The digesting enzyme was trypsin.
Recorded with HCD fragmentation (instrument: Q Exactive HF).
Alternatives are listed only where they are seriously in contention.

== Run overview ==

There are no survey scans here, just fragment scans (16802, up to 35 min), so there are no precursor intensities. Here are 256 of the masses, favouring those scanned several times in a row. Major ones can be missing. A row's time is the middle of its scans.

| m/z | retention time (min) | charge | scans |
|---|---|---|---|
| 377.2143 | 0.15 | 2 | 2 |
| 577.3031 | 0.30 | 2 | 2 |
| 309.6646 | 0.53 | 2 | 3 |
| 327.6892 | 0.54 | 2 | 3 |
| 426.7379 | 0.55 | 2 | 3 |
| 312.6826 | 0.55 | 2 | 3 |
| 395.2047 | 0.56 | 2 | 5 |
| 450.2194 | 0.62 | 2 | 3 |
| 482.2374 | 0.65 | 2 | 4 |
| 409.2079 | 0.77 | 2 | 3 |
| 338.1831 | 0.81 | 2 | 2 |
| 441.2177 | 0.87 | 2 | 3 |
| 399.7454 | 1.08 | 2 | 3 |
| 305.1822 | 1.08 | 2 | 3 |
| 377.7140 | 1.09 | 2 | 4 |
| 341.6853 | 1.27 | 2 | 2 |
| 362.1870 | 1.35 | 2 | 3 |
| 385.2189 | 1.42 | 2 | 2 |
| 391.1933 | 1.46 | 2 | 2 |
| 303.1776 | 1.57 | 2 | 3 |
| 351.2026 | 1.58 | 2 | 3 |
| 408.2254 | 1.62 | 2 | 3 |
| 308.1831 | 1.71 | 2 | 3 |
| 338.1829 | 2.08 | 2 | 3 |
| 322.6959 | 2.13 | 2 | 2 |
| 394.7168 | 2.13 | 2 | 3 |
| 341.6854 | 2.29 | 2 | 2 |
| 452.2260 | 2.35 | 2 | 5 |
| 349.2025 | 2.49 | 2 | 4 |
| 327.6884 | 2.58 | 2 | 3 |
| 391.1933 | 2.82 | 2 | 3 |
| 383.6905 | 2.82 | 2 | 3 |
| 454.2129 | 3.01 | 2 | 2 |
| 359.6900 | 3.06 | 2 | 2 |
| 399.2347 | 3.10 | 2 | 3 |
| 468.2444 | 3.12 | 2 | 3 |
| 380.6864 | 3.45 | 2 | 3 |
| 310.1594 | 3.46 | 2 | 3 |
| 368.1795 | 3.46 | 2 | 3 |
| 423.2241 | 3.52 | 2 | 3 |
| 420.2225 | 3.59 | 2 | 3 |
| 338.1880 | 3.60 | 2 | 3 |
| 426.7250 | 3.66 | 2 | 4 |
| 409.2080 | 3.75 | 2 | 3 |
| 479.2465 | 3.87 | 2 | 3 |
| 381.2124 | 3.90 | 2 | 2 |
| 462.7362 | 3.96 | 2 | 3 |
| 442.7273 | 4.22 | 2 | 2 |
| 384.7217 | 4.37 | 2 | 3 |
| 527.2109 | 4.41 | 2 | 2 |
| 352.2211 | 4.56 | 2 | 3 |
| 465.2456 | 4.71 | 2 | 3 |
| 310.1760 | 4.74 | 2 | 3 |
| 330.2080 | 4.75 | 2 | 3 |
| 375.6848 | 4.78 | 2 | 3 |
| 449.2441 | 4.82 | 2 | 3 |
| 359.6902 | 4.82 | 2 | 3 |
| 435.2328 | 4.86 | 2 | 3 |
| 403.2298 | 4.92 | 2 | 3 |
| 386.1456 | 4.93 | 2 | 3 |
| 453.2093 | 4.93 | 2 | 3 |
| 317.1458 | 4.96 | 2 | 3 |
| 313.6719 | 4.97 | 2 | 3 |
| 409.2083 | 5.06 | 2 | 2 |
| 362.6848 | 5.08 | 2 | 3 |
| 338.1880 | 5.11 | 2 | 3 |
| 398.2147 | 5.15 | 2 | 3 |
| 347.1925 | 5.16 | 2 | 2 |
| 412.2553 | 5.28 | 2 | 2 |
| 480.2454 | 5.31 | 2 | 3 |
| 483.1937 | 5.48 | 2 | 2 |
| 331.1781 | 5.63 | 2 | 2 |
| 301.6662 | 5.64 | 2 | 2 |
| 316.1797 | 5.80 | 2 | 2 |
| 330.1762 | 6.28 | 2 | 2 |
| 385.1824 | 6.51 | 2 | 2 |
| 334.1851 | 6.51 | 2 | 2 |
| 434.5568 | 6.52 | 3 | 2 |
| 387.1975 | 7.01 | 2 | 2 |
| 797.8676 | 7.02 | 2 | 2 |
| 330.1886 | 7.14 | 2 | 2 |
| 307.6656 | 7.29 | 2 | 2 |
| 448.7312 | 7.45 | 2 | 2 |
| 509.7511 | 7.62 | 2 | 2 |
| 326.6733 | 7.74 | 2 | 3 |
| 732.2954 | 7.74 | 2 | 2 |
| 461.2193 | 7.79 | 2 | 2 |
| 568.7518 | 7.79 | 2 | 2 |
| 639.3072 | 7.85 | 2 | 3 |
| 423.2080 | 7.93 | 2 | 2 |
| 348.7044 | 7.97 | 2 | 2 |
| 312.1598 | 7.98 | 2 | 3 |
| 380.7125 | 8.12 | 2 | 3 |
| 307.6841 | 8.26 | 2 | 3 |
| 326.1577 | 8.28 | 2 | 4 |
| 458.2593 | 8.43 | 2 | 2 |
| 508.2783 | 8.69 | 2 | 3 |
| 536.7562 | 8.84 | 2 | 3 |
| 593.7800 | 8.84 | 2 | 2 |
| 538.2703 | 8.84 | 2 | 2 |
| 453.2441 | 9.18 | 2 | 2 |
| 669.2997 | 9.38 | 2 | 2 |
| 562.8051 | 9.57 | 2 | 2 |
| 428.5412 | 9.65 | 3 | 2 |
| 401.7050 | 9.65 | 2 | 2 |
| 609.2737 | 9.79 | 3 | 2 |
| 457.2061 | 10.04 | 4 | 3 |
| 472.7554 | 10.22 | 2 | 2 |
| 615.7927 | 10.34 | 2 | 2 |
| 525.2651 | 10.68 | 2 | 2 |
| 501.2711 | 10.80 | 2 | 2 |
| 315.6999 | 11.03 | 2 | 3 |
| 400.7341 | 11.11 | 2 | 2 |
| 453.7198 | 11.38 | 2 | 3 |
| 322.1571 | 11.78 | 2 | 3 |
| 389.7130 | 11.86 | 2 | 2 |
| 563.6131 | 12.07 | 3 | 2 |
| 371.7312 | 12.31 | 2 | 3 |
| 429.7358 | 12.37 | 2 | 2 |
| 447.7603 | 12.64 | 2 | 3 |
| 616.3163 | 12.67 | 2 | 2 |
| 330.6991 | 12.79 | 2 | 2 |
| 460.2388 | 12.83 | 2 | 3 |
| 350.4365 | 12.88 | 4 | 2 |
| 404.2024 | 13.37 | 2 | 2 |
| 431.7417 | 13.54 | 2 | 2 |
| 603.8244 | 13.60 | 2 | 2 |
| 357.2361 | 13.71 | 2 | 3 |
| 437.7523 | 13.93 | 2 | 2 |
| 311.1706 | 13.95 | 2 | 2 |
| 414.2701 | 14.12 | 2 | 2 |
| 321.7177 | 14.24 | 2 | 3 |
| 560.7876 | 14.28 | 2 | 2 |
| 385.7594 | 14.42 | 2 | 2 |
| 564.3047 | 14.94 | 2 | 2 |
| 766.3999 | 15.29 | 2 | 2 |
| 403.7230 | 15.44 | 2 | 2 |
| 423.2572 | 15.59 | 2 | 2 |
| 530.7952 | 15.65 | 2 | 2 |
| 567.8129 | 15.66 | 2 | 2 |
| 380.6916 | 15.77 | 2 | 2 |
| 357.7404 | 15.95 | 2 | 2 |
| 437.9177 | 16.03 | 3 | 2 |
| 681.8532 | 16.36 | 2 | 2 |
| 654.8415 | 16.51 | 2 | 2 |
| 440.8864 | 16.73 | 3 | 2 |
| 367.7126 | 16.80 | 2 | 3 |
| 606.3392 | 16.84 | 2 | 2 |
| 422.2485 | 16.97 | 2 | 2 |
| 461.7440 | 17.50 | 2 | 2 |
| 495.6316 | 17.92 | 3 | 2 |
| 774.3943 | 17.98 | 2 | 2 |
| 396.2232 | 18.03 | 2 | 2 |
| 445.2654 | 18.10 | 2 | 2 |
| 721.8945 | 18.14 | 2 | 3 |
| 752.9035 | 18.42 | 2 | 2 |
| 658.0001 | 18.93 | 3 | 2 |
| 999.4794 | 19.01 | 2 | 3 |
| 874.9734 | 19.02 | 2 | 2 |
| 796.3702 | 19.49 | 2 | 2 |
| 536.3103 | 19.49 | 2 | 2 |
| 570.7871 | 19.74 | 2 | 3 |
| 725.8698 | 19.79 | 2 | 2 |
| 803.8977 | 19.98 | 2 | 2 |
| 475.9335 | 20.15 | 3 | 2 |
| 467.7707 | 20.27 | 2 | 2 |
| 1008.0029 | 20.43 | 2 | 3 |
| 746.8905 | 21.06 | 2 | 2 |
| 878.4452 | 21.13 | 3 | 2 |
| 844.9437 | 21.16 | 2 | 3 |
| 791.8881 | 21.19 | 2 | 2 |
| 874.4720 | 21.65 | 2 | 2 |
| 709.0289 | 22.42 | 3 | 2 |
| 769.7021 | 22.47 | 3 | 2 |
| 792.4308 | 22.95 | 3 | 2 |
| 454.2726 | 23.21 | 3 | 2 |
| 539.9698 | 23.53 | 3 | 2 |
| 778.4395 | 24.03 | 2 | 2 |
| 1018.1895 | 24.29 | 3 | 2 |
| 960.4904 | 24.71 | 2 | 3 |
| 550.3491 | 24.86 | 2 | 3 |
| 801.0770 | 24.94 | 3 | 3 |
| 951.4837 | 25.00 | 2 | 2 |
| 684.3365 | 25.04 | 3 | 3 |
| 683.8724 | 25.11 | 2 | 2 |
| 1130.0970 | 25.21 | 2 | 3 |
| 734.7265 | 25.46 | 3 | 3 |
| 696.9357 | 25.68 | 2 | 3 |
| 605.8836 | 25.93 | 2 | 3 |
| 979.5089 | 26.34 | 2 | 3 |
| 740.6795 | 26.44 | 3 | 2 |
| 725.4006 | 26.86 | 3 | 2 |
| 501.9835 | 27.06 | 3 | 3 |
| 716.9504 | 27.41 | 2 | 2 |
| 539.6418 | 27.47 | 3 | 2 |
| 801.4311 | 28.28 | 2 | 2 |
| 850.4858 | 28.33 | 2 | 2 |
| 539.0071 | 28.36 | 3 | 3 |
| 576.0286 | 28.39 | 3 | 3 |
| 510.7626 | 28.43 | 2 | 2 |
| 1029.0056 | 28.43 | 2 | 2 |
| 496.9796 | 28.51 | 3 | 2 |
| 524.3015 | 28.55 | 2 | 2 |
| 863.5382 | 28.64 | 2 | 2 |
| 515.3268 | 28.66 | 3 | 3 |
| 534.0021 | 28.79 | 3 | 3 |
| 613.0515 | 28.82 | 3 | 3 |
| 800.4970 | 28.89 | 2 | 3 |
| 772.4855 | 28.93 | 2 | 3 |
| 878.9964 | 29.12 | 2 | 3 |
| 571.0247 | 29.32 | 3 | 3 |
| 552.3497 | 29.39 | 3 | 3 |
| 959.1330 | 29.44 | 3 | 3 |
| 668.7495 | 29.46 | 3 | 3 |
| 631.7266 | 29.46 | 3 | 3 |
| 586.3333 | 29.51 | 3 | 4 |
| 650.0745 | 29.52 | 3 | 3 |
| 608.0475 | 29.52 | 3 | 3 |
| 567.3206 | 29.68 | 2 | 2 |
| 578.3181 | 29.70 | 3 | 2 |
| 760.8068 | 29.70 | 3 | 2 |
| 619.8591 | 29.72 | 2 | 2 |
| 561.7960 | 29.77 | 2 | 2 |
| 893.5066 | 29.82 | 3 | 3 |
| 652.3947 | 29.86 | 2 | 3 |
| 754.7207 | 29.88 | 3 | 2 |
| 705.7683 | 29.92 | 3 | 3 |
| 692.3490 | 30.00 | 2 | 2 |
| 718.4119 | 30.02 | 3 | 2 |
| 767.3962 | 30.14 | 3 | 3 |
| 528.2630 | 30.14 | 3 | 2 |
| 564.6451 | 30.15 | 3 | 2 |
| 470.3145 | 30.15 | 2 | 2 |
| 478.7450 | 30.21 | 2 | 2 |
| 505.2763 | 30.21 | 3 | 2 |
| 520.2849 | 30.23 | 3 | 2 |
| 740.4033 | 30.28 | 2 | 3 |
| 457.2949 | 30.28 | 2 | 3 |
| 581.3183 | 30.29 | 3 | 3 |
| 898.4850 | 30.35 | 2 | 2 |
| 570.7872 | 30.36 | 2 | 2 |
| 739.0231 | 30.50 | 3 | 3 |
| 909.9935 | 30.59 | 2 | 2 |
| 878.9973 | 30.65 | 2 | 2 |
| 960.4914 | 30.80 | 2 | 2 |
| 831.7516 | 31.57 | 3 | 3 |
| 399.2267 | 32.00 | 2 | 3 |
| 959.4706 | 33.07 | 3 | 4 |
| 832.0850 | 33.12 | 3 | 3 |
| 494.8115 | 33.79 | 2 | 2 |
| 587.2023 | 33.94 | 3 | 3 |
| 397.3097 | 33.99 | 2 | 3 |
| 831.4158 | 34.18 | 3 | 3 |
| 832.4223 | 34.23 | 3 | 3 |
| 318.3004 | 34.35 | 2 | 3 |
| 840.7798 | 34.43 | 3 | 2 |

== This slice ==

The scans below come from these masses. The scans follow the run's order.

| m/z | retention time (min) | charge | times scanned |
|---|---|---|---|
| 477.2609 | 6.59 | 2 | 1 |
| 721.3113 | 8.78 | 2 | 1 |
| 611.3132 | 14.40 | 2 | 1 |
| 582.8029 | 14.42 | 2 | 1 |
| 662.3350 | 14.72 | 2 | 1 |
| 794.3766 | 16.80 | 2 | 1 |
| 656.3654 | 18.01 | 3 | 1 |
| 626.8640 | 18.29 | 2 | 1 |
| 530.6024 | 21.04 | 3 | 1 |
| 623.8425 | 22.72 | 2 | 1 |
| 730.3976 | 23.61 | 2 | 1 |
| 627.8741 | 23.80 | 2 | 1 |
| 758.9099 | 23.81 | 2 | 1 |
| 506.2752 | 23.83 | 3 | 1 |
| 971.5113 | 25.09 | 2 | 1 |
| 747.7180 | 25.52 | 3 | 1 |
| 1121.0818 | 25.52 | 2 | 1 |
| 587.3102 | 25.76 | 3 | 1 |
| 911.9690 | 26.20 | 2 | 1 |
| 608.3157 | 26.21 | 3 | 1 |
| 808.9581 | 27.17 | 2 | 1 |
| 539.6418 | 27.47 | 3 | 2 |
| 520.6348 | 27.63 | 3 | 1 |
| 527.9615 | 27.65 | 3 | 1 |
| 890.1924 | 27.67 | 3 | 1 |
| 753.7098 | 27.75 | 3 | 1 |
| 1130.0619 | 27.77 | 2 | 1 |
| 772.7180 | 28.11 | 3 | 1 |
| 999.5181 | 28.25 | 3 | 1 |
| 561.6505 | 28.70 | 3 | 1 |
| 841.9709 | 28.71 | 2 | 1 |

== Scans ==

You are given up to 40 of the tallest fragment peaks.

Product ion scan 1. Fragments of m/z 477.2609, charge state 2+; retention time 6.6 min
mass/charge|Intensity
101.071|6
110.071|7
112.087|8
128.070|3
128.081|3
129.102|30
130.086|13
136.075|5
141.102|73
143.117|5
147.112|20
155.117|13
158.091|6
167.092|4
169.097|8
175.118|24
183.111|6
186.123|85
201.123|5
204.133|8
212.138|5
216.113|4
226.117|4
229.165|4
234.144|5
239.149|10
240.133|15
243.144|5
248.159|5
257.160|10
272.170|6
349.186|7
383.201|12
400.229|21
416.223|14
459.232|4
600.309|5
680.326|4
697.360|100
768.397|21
Ranked matches:
1. [+57.0215]-KAPAEPQR	strong
2. K[+57.0215]APAEPQR	very weak
Annotation (best match): 101.07: immonium Q, 112.09: immonium R-NH3, 141.10: int AP-CO, 158.09: y1-NH3, 169.10: int AP, 175.12: y1, 186.12: b1, 226.12: int PQ, 229.17: a2, 239.15: b2-H2O, 240.13: b2-NH3, 257.16: b2, 349.19: y6++, 383.20: y3-NH3, 400.23: y3, 600.31: y5, 680.33: y6-NH3, 697.36: y6, 768.40: y7

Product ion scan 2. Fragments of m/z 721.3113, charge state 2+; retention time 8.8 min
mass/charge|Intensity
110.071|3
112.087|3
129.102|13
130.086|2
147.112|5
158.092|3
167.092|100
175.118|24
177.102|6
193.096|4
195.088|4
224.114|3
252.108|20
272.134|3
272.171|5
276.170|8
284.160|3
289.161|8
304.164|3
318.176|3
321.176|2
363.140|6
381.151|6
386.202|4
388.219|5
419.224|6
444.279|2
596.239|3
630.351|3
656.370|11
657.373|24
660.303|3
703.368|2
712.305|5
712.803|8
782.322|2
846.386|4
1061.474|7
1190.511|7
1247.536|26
Ranked matches:
1. H[+57.0215]GESQWNQENR	weak
2. [+57.0215]-HGESQWNQENR	very weak
Annotation (best match): 110.07: immonium H, 112.09: immonium R-NH3, 158.09: y1-NH3, 167.09: a1, 175.12: y1, 224.11: a2, 252.11: b2, 272.13: y2-NH3, 289.16: y2, 363.14: b3-H2O, 381.15: b3, 596.24: b5, 660.30: y5, 712.31: p-H2O++, 712.80: p-NH3++, 782.32: b6, 846.39: y6, 1061.47: y8, 1190.51: y9, 1247.54: y10

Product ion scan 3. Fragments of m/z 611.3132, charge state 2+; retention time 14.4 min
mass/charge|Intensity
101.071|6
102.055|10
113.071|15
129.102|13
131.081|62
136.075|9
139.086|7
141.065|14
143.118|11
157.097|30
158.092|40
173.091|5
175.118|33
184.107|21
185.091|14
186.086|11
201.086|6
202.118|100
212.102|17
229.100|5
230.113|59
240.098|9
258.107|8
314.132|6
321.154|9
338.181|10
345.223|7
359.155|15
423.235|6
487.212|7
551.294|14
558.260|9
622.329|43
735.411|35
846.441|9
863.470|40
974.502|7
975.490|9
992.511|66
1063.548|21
Ranked matches:
1. [+57.0215]-TAEQLANVYR	moderate
Annotation: 101.07: immonium Q, 102.06: immonium E, 131.08: a1, 136.08: immonium Y, 158.09: y1-NH3, 173.09: int AE-CO, 175.12: y1, 186.09: int AN, 201.09: int AE, 202.12: a2, 212.10: b2-H2O, 230.11: b2, 240.10: int EQ-H2O, 258.11: int EQ, 321.15: y2-NH3, 338.18: y2, 359.16: b3, 487.21: b4, 551.29: y4, 622.33: y5, 735.41: y6, 846.44: y7-NH3, 863.47: y7, 974.50: y8-H2O, 975.49: y8-NH3, 992.51: y8, 1063.55: y9

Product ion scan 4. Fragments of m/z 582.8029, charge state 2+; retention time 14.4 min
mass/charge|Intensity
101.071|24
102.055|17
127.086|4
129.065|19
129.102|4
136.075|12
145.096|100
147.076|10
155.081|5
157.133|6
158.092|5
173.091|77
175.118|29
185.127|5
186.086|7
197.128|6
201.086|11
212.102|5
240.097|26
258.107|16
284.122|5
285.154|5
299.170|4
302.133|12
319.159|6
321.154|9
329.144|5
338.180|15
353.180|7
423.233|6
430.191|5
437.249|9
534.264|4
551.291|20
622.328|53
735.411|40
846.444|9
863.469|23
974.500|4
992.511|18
Ranked matches:
1. TAEQLANVYR	very strong
Annotation: 101.07: immonium Q, 102.06: immonium E, 136.08: immonium Y, 145.10: a2, 155.08: b2-H2O, 157.13: int LA-CO, 158.09: y1-NH3, 173.09: b2, 175.12: y1, 185.13: int LA, 186.09: int AN, 201.09: int AE, 240.10: int EQ-H2O, 258.11: int EQ, 284.12: b3-H2O, 285.15: int ANV, 299.17: int LAN, 302.13: b3, 321.15: y2-NH3, 329.14: int AEQ, 338.18: y2, 430.19: b4, 437.25: y3, 534.26: y4-NH3, 551.29: y4, 622.33: y5, 735.41: y6, 846.44: y7-NH3, 863.47: y7, 974.50: y8-H2O, 992.51: y8

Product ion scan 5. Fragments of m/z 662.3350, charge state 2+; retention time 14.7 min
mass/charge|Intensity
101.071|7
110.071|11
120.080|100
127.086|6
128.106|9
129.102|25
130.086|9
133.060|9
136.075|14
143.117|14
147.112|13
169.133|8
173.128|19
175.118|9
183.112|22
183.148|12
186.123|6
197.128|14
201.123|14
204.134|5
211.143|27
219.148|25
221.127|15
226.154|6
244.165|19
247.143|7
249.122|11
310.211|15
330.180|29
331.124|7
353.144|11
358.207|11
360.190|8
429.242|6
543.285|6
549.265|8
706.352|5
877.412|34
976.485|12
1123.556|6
Ranked matches:
1. VTFVGNYNANPK	very strong
Annotation: 120.08: immonium F, 129.10: y1-H2O, 130.09: y1-NH3, 136.08: immonium Y, 147.11: y1, 173.13: a2, 183.11: b2-H2O, 201.12: b2, 219.15: int FV-CO, 221.13: int TF-CO, 226.15: y2-H2O, 244.17: y2, 247.14: int FV, 249.12: int TF, 330.18: b3-H2O, 358.21: y3, 429.24: y4, 543.29: y5, 706.35: y6, 877.41: y8, 976.49: y9, 1123.56: y10

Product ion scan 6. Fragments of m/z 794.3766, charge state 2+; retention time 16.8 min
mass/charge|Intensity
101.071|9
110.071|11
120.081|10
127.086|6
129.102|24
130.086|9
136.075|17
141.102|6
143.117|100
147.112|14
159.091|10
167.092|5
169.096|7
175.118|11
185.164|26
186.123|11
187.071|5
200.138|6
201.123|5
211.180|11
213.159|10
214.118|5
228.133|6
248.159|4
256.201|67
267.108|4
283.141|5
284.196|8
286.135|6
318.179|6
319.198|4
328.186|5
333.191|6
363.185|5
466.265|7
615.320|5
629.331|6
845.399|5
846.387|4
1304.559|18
Ranked matches:
1. [+57.0215]-LISDAADSEYFATK	moderate
Annotation: 120.08: immonium F, 129.10: y1-H2O, 130.09: y1-NH3, 136.08: immonium Y, 143.12: a1, 147.11: y1, 187.07: int DA, 201.12: int IS, 248.16: y2, 256.20: a2, 284.20: b2, 319.20: y3, 466.27: y4, 629.33: y5, 845.40: y7, 1304.56: y12

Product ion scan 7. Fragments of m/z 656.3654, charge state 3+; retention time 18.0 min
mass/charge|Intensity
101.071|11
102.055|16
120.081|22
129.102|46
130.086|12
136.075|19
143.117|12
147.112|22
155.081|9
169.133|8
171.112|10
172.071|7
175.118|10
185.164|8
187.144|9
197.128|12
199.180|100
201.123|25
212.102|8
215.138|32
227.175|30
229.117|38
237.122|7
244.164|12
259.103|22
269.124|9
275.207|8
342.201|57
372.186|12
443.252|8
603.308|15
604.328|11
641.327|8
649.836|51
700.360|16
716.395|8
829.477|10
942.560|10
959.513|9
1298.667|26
Ranked matches:
1. LIDLLTPGNANAEEQLKK	strong
Annotation: 101.07: immonium Q, 102.06: immonium E, 129.10: y1-H2O, 130.09: y1-NH3, 147.11: y1, 155.08: int PG, 172.07: int GN, 187.14: int LT-CO, 197.13: int LT-H2O, 199.18: a2, 201.12: int ID-CO, 215.14: int LT, 227.18: b2, 229.12: int ID, 269.12: int PGN, 275.21: y2, 342.20: b3, 443.25: int DLLT, 641.33: y12-NH3++, 649.84: y12++, 700.36: y13++, 959.51: y8, 1298.67: y12

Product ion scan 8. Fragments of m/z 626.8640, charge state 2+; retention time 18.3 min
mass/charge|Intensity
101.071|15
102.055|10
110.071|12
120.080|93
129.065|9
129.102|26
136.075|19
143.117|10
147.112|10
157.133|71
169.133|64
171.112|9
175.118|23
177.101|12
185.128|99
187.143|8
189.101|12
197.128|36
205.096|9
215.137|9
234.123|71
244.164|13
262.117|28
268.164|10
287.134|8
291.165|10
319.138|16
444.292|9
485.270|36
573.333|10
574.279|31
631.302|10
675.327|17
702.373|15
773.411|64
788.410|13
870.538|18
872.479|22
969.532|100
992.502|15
Ranked matches:
1. AIVPVAEEVGIR	very strong
Annotation: 102.06: immonium E, 143.12: int VA-CO, 157.13: a2, 169.13: int VP-CO, 171.11: int VA, 175.12: y1, 185.13: b2, 197.13: int VP, 268.16: int PVA, 444.29: y4, 485.27: y9++, 573.33: y5, 702.37: y6, 773.41: y7, 872.48: y8, 969.53: y9

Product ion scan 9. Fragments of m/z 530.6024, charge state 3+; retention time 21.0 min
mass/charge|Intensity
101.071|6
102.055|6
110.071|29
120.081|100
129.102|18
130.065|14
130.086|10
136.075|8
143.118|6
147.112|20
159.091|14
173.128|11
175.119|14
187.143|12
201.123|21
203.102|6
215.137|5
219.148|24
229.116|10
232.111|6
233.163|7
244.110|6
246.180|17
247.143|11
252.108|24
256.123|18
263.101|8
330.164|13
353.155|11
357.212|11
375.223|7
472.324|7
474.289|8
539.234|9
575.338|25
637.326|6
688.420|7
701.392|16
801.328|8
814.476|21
Ranked matches:
1. HNTWFDTLTVEVK	very strong
Annotation: 102.06: immonium E, 110.07: immonium H, 120.08: immonium F, 129.10: y1-H2O, 130.09: y1-NH3, 147.11: y1, 159.09: immonium W, 173.13: int TV-CO, 187.14: int TL-CO, 201.12: int TV, 215.14: int TL, 229.12: int VE, 246.18: y2, 252.11: b2, 263.10: int FD, 330.16: int DTL, 353.16: b3, 357.21: y3-H2O, 375.22: y3, 474.29: y4, 539.23: b4, 575.34: y5, 688.42: y6, 801.33: b6

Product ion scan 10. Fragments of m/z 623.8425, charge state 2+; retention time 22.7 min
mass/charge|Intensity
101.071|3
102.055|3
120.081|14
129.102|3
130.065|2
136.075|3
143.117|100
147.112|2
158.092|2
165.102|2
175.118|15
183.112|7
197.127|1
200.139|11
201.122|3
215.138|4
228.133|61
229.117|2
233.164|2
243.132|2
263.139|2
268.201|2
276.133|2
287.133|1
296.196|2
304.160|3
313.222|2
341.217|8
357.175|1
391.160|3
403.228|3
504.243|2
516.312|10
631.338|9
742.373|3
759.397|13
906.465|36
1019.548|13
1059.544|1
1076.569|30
Ranked matches:
1. [+57.0215]-IGIFQDLVER	strong
Annotation: 101.07: immonium Q, 102.06: immonium E, 120.08: immonium F, 143.12: a1, 158.09: y1-NH3, 175.12: y1, 200.14: a2, 201.12: int DL-CO, 228.13: b2, 229.12: int DL, 276.13: int FQ, 287.13: y2-NH3, 304.16: y2, 313.22: a3, 341.22: b3, 357.18: int QDL, 391.16: int FQD, 403.23: y3, 504.24: int IFQD, 516.31: y4, 631.34: y5, 742.37: y6-NH3, 759.40: y6, 906.47: y7, 1019.55: y8, 1059.54: y9-NH3, 1076.57: y9

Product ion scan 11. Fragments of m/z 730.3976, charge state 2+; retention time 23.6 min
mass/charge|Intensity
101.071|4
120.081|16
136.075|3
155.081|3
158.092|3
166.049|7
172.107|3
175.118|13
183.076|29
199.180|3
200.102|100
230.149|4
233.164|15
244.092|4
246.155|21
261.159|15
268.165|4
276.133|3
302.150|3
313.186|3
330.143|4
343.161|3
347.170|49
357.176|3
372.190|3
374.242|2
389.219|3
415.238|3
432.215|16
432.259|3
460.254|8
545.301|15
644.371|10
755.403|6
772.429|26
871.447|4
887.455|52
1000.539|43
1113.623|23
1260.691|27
Ranked matches:
1. AQFLIDQVLGEAR	very strong
Annotation: 101.07: immonium Q, 120.08: immonium F, 158.09: y1-NH3, 172.11: a2, 175.12: y1, 183.08: b2-NH3, 200.10: b2, 233.16: int FL-CO, 244.09: int DQ, 246.16: y2, 261.16: int FL, 276.13: int QF, 330.14: b3-NH3, 343.16: int DQV, 347.17: b3, 357.18: int IDQ, 374.24: int FLI, 389.22: int QFL, 432.22: y4, 432.26: a4, 460.25: b4, 545.30: y5, 644.37: y6, 755.40: y7-NH3, 772.43: y7, 887.46: y8, 1000.54: y9, 1113.62: y10, 1260.69: y11

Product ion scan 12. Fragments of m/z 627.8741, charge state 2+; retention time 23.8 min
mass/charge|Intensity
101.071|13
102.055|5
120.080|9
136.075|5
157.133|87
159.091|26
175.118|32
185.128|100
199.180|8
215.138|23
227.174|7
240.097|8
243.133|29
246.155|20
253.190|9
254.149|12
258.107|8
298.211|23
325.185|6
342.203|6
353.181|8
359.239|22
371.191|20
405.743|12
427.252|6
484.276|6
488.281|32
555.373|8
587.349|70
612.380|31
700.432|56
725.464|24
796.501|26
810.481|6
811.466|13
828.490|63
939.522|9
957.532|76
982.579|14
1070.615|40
Ranked matches:
1. ALLEQIVEIAR	very strong
Annotation: 101.07: immonium Q, 102.06: immonium E, 157.13: a2, 175.12: y1, 185.13: b2, 199.18: int LL-CO, 215.14: int LE-CO, 227.17: int LL, 240.10: int EQ-H2O, 243.13: int LE, 246.16: y2, 258.11: int EQ, 298.21: b3, 342.20: y6-NH3++, 353.18: int LEQ-H2O, 359.24: y3, 371.19: int LEQ, 405.74: y7-H2O++, 427.25: b4, 484.28: int LLEQ, 488.28: y4, 587.35: y5, 700.43: y6, 810.48: y7-H2O, 811.47: y7-NH3, 828.49: y7, 939.52: y8-H2O, 957.53: y8, 1070.62: y9

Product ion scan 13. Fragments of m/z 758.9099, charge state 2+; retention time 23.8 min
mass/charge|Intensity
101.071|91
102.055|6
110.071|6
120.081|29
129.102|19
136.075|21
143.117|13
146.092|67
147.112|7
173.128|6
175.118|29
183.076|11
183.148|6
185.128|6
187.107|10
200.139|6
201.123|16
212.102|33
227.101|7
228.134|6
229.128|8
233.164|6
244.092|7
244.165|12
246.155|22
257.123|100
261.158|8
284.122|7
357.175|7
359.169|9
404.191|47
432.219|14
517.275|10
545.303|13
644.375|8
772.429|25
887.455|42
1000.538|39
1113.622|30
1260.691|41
Relative to scan 11, the neutral mass is about 57.02 Da heavier. Recurring here: scan 11's y4, y5, y6, y7, y8, y9, y10 and y11. Moved by the same mass: that scan's b2 to 257.12, b3 to 404.19, b4 to 517.28.
Ranked matches:
1. [+57.0215]-AQFLIDQVLGEAR	moderate
Annotation: 101.07: a1, 102.06: immonium E, 120.08: immonium F, 175.12: y1, 200.14: int QV-CO, 228.13: int QV, 229.13: a2, 233.16: int FL-CO, 244.09: int DQ, 246.16: y2, 257.12: b2, 261.16: int FL, 357.18: int IDQ, 404.19: b3, 432.22: y4, 517.28: b4, 545.30: y5, 644.38: y6, 772.43: y7, 887.46: y8, 1000.54: y9, 1113.62: y10, 1260.69: y11

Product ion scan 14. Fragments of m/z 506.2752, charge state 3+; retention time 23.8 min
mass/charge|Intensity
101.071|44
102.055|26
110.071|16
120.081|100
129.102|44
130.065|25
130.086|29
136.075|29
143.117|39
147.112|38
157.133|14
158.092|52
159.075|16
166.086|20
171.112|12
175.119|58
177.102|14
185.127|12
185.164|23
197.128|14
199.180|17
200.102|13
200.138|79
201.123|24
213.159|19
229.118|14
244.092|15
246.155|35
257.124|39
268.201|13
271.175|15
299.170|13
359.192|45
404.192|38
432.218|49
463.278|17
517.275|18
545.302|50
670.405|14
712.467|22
Compared with scan 11, the neutral mass is about 57.02 Da heavier. The peaks in common include that scan's y1, y2, y4 and y5. Shifted by that mass: scan 11's b2 to 257.12, b3 to 404.19, b4 to 517.28.
Ranked matches:
1. [+57.0215]-AQFLIDQVLGEAR	moderate
Annotation: 101.07: a1, 102.06: immonium E, 120.08: immonium F, 143.12: int LG-CO, 158.09: y1-NH3, 171.11: int LG, 175.12: y1, 185.16: int VL-CO, 201.12: int ID-CO, 213.16: int VL, 229.12: int ID, 244.09: int DQ, 246.16: y2, 257.12: b2, 404.19: b3, 432.22: y4, 517.28: b4, 545.30: y5

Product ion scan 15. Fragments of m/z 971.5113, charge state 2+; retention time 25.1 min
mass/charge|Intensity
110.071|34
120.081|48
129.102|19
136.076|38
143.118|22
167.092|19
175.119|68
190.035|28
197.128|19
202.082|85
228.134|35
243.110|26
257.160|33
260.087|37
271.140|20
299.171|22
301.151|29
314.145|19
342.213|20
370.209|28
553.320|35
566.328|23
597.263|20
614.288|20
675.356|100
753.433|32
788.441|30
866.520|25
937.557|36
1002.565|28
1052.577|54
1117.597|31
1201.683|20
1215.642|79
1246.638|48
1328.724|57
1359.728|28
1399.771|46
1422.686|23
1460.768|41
Ranked matches:
1. SNVNQALYDALTVLQHR	very strong
Annotation: 110.07: immonium H, 136.08: immonium Y, 175.12: y1, 202.08: b2, 243.11: int NQ, 301.15: b3, 314.15: int NQA, 553.32: y4, 597.26: b6-NH3, 614.29: b6, 753.43: y6, 866.52: y7, 937.56: y8, 1052.58: y9, 1215.64: y10, 1328.72: y11, 1399.77: y12

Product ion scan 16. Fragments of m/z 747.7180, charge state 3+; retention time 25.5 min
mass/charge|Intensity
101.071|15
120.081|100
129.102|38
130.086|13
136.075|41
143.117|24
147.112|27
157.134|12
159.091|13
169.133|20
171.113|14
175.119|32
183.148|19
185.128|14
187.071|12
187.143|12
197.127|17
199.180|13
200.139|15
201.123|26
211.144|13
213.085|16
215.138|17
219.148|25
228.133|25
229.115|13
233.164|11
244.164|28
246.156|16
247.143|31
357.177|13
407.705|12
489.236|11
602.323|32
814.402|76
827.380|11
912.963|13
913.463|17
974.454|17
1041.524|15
Ranked matches:
1. LGGEVNDAAFIINLPDLGGEAR	very strong
Annotation: 120.08: immonium F, 143.12: a2, 171.11: b2, 175.12: y1, 183.15: int LP-CO, 187.07: int GE, 200.14: a3, 201.12: int EV-CO, 211.14: int LP, 213.09: int PD, 228.13: b3, 229.12: int EV, 246.16: y2, 357.18: b4, 407.71: y8++, 489.24: y5, 602.32: y6, 814.40: y8, 827.38: b9, 974.45: b10, 1041.52: y10

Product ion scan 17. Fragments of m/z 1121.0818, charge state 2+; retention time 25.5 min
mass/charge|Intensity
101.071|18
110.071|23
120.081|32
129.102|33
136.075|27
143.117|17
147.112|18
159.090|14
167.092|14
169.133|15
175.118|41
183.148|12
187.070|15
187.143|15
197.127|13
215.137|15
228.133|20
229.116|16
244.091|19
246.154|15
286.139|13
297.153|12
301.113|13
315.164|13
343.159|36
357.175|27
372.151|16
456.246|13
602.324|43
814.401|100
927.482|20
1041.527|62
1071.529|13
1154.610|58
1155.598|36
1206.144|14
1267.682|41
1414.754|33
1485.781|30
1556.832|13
Same neutral mass as scan 16, at another charge and at about the same time. The peaks in common include scan 16's b3, b4, y1, y2, y6, y8 and y10.
Ranked matches:
1. LGGEVNDAAFIINLPDLGGEAR	very strong
Annotation: 120.08: immonium F, 143.12: a2, 175.12: y1, 187.07: int GE, 228.13: b3, 229.12: int EV, 244.09: int GGE, 246.15: y2, 286.14: int GEV, 301.11: int NDA, 343.16: int EVN, 357.18: b4, 372.15: int NDAA, 456.25: b5, 602.32: y6, 814.40: y8, 927.48: y9, 1041.53: y10, 1154.61: y11, 1267.68: y12, 1414.75: y13, 1485.78: y14, 1556.83: y15

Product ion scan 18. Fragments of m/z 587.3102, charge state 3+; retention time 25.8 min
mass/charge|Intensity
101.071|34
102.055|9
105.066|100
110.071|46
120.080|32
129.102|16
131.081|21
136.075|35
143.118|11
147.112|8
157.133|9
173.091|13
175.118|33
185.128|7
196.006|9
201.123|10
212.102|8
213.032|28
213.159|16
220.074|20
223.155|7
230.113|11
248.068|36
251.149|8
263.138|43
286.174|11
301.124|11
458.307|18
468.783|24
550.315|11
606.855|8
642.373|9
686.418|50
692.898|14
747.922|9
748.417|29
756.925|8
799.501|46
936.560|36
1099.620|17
Ranked matches:
1. SC[+57.0215]QTALYHIVEALVR	very strong
Annotation: 101.07: immonium Q, 102.06: immonium E, 110.07: immonium H, 136.08: immonium Y, 157.13: int AL-CO, 173.09: int TA, 175.12: y1, 185.13: int AL, 212.10: int QT-H2O, 213.16: int IV, 220.07: a2, 223.16: int HI-CO, 230.11: int QT, 248.07: b2, 251.15: int HI, 286.17: int TAL, 458.31: y4, 468.78: y8++, 550.32: y9++, 606.86: y10++, 642.37: y11++, 686.42: y6, 692.90: y12++, 747.92: y13-H2O++, 748.42: y13-NH3++, 756.93: y13++, 799.50: y7, 936.56: y8, 1099.62: y9

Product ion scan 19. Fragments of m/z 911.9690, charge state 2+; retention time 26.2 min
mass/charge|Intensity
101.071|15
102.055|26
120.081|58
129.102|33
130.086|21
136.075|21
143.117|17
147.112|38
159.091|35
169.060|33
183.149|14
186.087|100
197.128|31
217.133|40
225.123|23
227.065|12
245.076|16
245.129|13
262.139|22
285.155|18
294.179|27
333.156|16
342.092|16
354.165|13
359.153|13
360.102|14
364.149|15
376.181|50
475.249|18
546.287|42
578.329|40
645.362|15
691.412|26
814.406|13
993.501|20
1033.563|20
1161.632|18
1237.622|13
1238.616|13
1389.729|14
Ranked matches:
1. GQFTDLQDQVIGNLFK	very strong
Annotation: 101.07: immonium Q, 120.08: immonium F, 129.10: y1-H2O, 130.09: y1-NH3, 147.11: y1, 169.06: b2-NH3, 186.09: b2, 285.16: int IGN, 294.18: y2, 333.16: b3, 364.15: int FTD, 578.33: y5, 691.41: y6, 1033.56: y9, 1161.63: y10, 1389.73: y12

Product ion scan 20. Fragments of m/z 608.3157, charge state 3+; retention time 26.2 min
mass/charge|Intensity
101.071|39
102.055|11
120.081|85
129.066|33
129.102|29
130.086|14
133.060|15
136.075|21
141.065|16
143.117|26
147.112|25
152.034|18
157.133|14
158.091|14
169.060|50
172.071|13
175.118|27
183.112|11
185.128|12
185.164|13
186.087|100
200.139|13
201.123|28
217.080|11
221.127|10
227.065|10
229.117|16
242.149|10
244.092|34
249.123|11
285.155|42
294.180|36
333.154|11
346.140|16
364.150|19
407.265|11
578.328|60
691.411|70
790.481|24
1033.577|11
The same neutral mass as scan 19, in a different charge state and at about the same time. Shared peaks include scan 19's b2, b3, y1, y2, y5 and y6.
Ranked matches:
1. GQFTDLQDQVIGNLFK	very strong
Annotation: 101.07: immonium Q, 120.08: immonium F, 129.10: y1-H2O, 130.09: y1-NH3, 147.11: y1, 158.09: a2, 169.06: b2-NH3, 172.07: int GN, 186.09: b2, 201.12: int DL-CO, 217.08: int TD, 221.13: int FT-CO, 229.12: int DL, 242.15: int LQ, 244.09: int QD, 249.12: int FT, 285.16: int IGN, 294.18: y2, 333.15: b3, 346.14: int FTD-H2O, 364.15: int FTD, 407.27: y3, 578.33: y5, 691.41: y6, 790.48: y7

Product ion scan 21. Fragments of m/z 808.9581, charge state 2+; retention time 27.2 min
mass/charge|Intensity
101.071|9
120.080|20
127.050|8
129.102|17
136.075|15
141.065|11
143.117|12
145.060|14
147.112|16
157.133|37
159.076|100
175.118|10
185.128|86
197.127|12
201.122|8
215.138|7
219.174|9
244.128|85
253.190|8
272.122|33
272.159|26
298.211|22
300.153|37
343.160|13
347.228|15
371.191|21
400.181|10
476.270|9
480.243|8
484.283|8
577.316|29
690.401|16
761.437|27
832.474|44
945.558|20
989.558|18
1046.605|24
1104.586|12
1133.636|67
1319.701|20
Ranked matches:
1. LALE[+57.0215]STLAAITESLK	strong
Annotation: 129.10: y1-H2O, 147.11: y1, 157.13: a2, 185.13: b2, 197.13: int TL-H2O, 201.12: int SL, 215.14: int TL, 272.16: int LE[+57.0215]-CO, 298.21: b3, 300.15: int LE[+57.0215], 347.23: y3, 371.19: int ALE[+57.0215], 476.27: y4, 577.32: y5, 690.40: y6, 761.44: y7, 832.47: y8, 945.56: y9, 1046.61: y10, 1133.64: y11, 1319.70: y12

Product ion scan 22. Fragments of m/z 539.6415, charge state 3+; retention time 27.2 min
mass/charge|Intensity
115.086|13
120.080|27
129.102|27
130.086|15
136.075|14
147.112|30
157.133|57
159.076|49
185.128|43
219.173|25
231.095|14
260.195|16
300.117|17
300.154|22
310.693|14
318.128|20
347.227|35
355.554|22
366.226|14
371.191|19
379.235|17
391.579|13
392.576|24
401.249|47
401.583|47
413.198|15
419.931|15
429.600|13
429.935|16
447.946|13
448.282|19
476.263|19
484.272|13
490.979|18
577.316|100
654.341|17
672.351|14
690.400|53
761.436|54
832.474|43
Same neutral mass as scan 21, in a different charge state and at about the same time. The peaks in common include scan 21's b2, y1, y3, y5, y6, y7 and y8.
Ranked matches:
1. LALE[+57.0215]STLAAITESLK	moderate
2. [+57.0215]-LALESTLAAITESLK	very weak
Annotation (best match): 129.10: y1-H2O, 130.09: y1-NH3, 147.11: y1, 157.13: a2, 185.13: b2, 231.10: int TE, 260.20: y2, 300.12: int TES-H2O, 300.15: int LE[+57.0215], 318.13: int TES, 347.23: y3, 371.19: int ALE[+57.0215], 484.27: b4, 577.32: y5, 654.34: b6-H2O, 672.35: b6, 690.40: y6, 761.44: y7, 832.47: y8

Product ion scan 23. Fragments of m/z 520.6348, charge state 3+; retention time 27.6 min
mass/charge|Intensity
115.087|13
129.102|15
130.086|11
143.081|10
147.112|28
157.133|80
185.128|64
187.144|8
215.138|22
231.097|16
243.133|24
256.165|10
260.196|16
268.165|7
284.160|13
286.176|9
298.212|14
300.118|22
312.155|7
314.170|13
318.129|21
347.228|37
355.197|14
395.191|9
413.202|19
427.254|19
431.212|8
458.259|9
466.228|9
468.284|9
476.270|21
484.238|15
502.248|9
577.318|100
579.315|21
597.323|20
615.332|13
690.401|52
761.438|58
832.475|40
Compared with scan 21, the neutral mass is about 57.02 Da lighter. Shared peaks include that scan's b3, y1, y3, y4, y5, y6, y7 and y8.
Ranked matches:
1. LALESTLAAITESLK	very strong
Annotation: 115.09: int AA-CO, 129.10: y1-H2O, 130.09: y1-NH3, 143.08: int AA, 147.11: y1, 157.13: a2, 185.13: b2, 187.14: int TL-CO, 215.14: int TL, 231.10: int TE, 243.13: int LE, 256.17: int LAA, 260.20: y2, 268.17: int TLA-H2O, 286.18: int TLA, 298.21: b3, 300.12: int EST-H2O, 314.17: int ALE, 318.13: int EST, 347.23: y3, 427.25: b4, 431.21: int LEST, 458.26: y4-H2O, 476.27: y4, 577.32: y5, 597.32: b6-H2O, 615.33: b6, 690.40: y6, 761.44: y7, 832.48: y8

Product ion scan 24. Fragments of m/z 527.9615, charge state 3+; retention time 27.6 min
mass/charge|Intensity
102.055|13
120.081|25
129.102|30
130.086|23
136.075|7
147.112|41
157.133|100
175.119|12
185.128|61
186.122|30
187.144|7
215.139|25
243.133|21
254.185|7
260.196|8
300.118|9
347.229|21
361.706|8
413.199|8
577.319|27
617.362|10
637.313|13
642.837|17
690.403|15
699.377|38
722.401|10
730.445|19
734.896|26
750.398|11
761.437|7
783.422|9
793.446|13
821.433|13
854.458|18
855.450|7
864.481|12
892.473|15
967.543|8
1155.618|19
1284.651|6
Ranked matches: none found

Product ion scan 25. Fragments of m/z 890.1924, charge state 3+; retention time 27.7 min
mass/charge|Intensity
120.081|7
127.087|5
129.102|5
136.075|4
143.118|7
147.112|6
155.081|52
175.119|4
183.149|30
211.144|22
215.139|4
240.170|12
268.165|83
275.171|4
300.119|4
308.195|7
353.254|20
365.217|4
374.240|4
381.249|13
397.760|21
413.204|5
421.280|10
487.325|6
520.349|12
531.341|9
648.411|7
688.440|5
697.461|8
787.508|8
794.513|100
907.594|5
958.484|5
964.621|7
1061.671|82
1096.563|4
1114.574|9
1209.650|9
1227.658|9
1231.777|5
Ranked matches:
1. LSETLTQGQVGLPLGLPGIPPILVGAK	very strong
Annotation: 127.09: int PG-CO, 129.10: y1-H2O, 147.11: y1, 155.08: int PG, 183.15: int LP-CO, 211.14: int LP, 215.14: int TL, 268.17: int GLP, 275.17: y3, 308.20: int IPP, 365.22: int PGIP, 374.24: y4, 381.25: int GLPL, 397.76: y8++, 413.20: b4-H2O, 421.28: int IPPI, 487.33: y5, 520.35: int PPILV, 531.34: y11++, 697.46: y7, 794.51: y8, 907.59: y9, 958.48: b9, 964.62: y10, 1061.67: y11, 1096.56: b11-H2O, 1114.57: b11, 1209.65: b12-H2O, 1227.66: b12, 1231.78: y13

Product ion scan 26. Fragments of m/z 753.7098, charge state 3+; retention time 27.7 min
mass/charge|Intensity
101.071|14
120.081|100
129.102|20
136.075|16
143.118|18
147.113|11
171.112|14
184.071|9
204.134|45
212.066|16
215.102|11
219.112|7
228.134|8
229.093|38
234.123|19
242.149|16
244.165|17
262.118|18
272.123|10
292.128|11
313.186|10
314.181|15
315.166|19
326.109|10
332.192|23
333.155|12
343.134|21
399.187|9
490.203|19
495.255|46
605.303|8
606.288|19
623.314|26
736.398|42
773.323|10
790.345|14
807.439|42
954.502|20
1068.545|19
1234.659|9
Ranked matches:
1. NNNFFGLVDGLNFALQYQGK	very strong
Annotation: 101.07: immonium Q, 120.08: immonium F, 129.10: y1-H2O, 136.08: immonium Y, 143.12: int GL-CO, 147.11: y1, 171.11: int GL, 204.13: y2, 212.07: b2-NH3, 215.10: int VD, 219.11: int FA, 228.13: int LN, 229.09: b2, 234.12: int NF-CO, 242.15: int LQ, 262.12: int NF, 272.12: int VDG, 292.13: int QY, 313.19: int ALQ, 314.18: y3-H2O, 315.17: y3-NH3, 326.11: b3-NH3, 332.19: y3, 333.16: int NFA, 343.13: b3, 490.20: b4, 495.26: y4, 606.29: y5-NH3, 623.31: y5, 736.40: y6, 790.35: b7-NH3, 807.44: y7, 954.50: y8, 1068.55: y9

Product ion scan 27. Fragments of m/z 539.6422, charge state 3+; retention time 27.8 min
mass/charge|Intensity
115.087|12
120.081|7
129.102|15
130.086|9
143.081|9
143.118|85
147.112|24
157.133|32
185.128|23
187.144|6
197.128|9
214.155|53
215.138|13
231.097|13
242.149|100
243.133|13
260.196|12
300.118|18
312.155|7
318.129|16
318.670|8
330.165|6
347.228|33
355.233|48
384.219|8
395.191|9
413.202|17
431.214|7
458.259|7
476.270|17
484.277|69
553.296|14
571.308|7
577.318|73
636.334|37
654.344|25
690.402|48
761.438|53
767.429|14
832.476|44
The same neutral mass as scan 21, at another charge. A modification may sit on another residue here, which would move the fragments between the two sites. The peaks in common include that scan's y1, y3, y4, y5, y6, y7 and y8.
Ranked matches:
1. [+57.0215]-LALESTLAAITESLK	moderate
Annotation: 115.09: int AA-CO, 129.10: y1-H2O, 130.09: y1-NH3, 143.08: int AA, 143.12: a1, 147.11: y1, 157.13: int AL-CO, 185.13: int AL, 187.14: int TL-CO, 197.13: int TL-H2O, 214.16: a2, 215.14: int TL, 231.10: int TE, 242.15: b2, 243.13: int LE, 260.20: y2, 300.12: int EST-H2O, 312.16: int LES-H2O, 318.13: int EST, 330.17: int LES, 347.23: y3, 355.23: b3, 431.21: int LEST, 458.26: y4-H2O, 476.27: y4, 484.28: b4, 553.30: b5-H2O, 571.31: b5, 577.32: y5, 654.34: b6-H2O, 690.40: y6, 761.44: y7, 767.43: b7-H2O, 832.48: y8

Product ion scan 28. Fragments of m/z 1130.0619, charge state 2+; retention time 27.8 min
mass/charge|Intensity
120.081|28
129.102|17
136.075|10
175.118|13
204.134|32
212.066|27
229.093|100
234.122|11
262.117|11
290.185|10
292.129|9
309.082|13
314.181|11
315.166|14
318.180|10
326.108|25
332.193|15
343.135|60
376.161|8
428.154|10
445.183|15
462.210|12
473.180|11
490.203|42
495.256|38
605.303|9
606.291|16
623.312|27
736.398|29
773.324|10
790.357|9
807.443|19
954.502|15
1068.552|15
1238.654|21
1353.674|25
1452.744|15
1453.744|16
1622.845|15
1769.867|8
Same neutral mass as scan 26, at another charge and at about the same time. Shared peaks include scan 26's b4, y2, y3, y4, y5, y6, y8 and y9.
Ranked matches:
1. NNNFFGLVDGLNFALQYQGK	very strong
Annotation: 120.08: immonium F, 129.10: y1-H2O, 136.08: immonium Y, 204.13: y2, 212.07: b2-NH3, 229.09: b2, 234.12: int NF-CO, 262.12: int NF, 292.13: int QY, 314.18: y3-H2O, 315.17: y3-NH3, 318.18: int FGL, 326.11: b3-NH3, 332.19: y3, 343.14: b3, 376.16: int NNF, 462.21: a4, 473.18: b4-NH3, 490.20: b4, 495.26: y4, 606.29: y5-NH3, 623.31: y5, 736.40: y6, 790.36: b7-NH3, 954.50: y8, 1068.55: y9, 1238.65: y11, 1353.67: y12, 1452.74: y13, 1453.74: y13 iso1, 1622.85: y15

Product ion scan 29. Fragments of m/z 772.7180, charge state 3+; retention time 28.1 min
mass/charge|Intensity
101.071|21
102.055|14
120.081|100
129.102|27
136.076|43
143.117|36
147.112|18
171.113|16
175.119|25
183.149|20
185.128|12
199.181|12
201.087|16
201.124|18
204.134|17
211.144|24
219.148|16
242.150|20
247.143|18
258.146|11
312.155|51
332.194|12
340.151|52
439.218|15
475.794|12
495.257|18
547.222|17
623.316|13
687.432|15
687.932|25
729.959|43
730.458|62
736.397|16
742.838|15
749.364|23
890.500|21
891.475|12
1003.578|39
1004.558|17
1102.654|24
Ranked matches:
1. [+57.0215]-NNNFFGLVDGLNFALQYQGK	very weak
Annotation: 101.07: immonium Q, 120.08: immonium F, 129.10: y1-H2O, 136.08: immonium Y, 147.11: y1, 204.13: y2, 332.19: y3, 495.26: y4, 547.22: b4, 623.32: y5, 736.40: y6

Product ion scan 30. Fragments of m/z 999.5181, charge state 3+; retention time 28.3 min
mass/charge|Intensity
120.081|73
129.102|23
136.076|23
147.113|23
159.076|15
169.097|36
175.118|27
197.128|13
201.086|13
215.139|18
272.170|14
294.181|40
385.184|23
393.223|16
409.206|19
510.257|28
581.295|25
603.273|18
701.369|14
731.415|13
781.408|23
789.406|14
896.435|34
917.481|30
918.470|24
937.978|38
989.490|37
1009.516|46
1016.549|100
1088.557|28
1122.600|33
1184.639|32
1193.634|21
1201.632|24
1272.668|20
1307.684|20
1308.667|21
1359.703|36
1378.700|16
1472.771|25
Ranked matches:
1. LAAHPQIGEVPAFSAEANALLDSLATDFK	very strong
Annotation: 120.08: immonium F, 129.10: y1-H2O, 147.11: y1, 159.08: int SA, 169.10: int PA, 197.13: int VP, 201.09: int AE, 294.18: y2, 393.22: b4, 409.21: y3, 510.26: y4, 581.30: y5, 603.27: int PAFSAE, 701.37: b14-NH3++, 731.42: b7, 781.41: y7, 896.44: y8, 917.48: b9, 937.98: b19++, 1009.52: y9, 1016.55: b10, 1122.60: y10, 1184.64: b12, 1193.63: y11, 1307.68: y12, 1378.70: y13

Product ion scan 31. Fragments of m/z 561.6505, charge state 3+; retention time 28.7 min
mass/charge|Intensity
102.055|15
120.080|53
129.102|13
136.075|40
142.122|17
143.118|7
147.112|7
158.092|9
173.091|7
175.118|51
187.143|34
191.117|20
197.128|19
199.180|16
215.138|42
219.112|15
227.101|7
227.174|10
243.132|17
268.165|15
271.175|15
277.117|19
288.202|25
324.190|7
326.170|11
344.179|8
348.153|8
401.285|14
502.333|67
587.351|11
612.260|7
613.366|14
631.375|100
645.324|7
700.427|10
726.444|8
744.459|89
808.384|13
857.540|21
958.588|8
Ranked matches:
1. LTAFEYTIIETLIR	very strong
Annotation: 102.06: immonium E, 120.08: immonium F, 136.08: immonium Y, 158.09: y1-NH3, 173.09: int TA, 175.12: y1, 187.14: a2, 191.12: int AF-CO, 197.13: b2-H2O, 199.18: int II-CO, 215.14: b2, 219.11: int AF, 227.17: int II, 243.13: int IE, 268.17: b3-H2O, 271.18: y2-NH3, 277.12: int FE, 288.20: y2, 326.17: int IET-H2O, 344.18: int IET, 348.15: int AFE, 401.29: y3, 502.33: y4, 613.37: y5-H2O, 631.38: y5, 726.44: y6-H2O, 744.46: y6, 808.38: b7-H2O, 857.54: y7, 958.59: y8

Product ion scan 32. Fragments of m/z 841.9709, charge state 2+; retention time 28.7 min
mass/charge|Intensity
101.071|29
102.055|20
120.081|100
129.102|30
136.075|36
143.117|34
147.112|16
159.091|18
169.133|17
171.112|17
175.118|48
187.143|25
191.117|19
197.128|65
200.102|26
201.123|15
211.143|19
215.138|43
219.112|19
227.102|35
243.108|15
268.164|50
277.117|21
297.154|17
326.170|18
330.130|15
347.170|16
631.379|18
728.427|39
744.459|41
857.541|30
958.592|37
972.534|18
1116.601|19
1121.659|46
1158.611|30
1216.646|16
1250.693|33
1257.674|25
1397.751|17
The same neutral mass as scan 31, in a different charge state and at about the same time. Shared peaks include that scan's b2, y1, y5, y6, y7 and y8.
Ranked matches:
1. LTAFEYTIIETLIR	very strong
Annotation: 102.06: immonium E, 120.08: immonium F, 136.08: immonium Y, 175.12: y1, 187.14: a2, 191.12: int AF-CO, 197.13: b2-H2O, 215.14: b2, 219.11: int AF, 268.16: b3-H2O, 277.12: int FE, 631.38: y5, 744.46: y6, 857.54: y7, 958.59: y8, 1121.66: y9, 1250.69: y10, 1397.75: y11

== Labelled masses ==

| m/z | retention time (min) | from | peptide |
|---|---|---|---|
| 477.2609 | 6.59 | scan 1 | [+57.0215]-KAPAEPQR (site uncertain) |
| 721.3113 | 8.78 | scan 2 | H[+57.0215]GESQWNQENR (site uncertain) |
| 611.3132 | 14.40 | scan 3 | [+57.0215]-TAEQLANVYR (uncertain) |
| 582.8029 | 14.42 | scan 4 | TAEQLANVYR |
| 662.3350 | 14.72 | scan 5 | VTFVGNYNANPK |
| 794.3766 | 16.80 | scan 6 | [+57.0215]-LISDAADSEYFATK (uncertain) |
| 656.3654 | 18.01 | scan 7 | LIDLLTPGNANAEEQLKK |
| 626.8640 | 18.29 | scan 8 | AIVPVAEEVGIR |
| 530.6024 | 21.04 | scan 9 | HNTWFDTLTVEVK |
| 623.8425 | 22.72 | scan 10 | [+57.0215]-IGIFQDLVER |
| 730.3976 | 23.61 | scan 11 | AQFLIDQVLGEAR |
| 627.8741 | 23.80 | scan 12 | ALLEQIVEIAR |
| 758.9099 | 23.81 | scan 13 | [+57.0215]-AQFLIDQVLGEAR (uncertain) |
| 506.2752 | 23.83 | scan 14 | [+57.0215]-AQFLIDQVLGEAR (uncertain) |
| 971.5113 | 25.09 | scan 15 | SNVNQALYDALTVLQHR |
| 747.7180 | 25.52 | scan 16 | LGGEVNDAAFIINLPDLGGEAR |
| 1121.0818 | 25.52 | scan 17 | LGGEVNDAAFIINLPDLGGEAR |
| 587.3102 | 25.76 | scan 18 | SC[+57.0215]QTALYHIVEALVR |
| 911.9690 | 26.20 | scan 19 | GQFTDLQDQVIGNLFK |
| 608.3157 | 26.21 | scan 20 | GQFTDLQDQVIGNLFK |
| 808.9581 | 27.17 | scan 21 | LALE[+57.0215]STLAAITESLK |
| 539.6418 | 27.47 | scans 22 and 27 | [+57.0215]-LALESTLAAITESLK (uncertain) |
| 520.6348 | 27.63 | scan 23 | LALESTLAAITESLK |
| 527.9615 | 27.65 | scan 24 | not assigned |
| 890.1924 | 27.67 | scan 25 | LSETLTQGQVGLPLGLPGIPPILVGAK |
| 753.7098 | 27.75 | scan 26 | NNNFFGLVDGLNFALQYQGK |
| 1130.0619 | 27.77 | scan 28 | NNNFFGLVDGLNFALQYQGK |
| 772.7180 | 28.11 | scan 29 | [+57.0215]-NNNFFGLVDGLNFALQYQGK (only a guess) |
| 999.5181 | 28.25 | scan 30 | LAAHPQIGEVPAFSAEANALLDSLATDFK |
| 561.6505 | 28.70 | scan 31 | LTAFEYTIIETLIR |
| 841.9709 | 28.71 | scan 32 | LTAFEYTIIETLIR |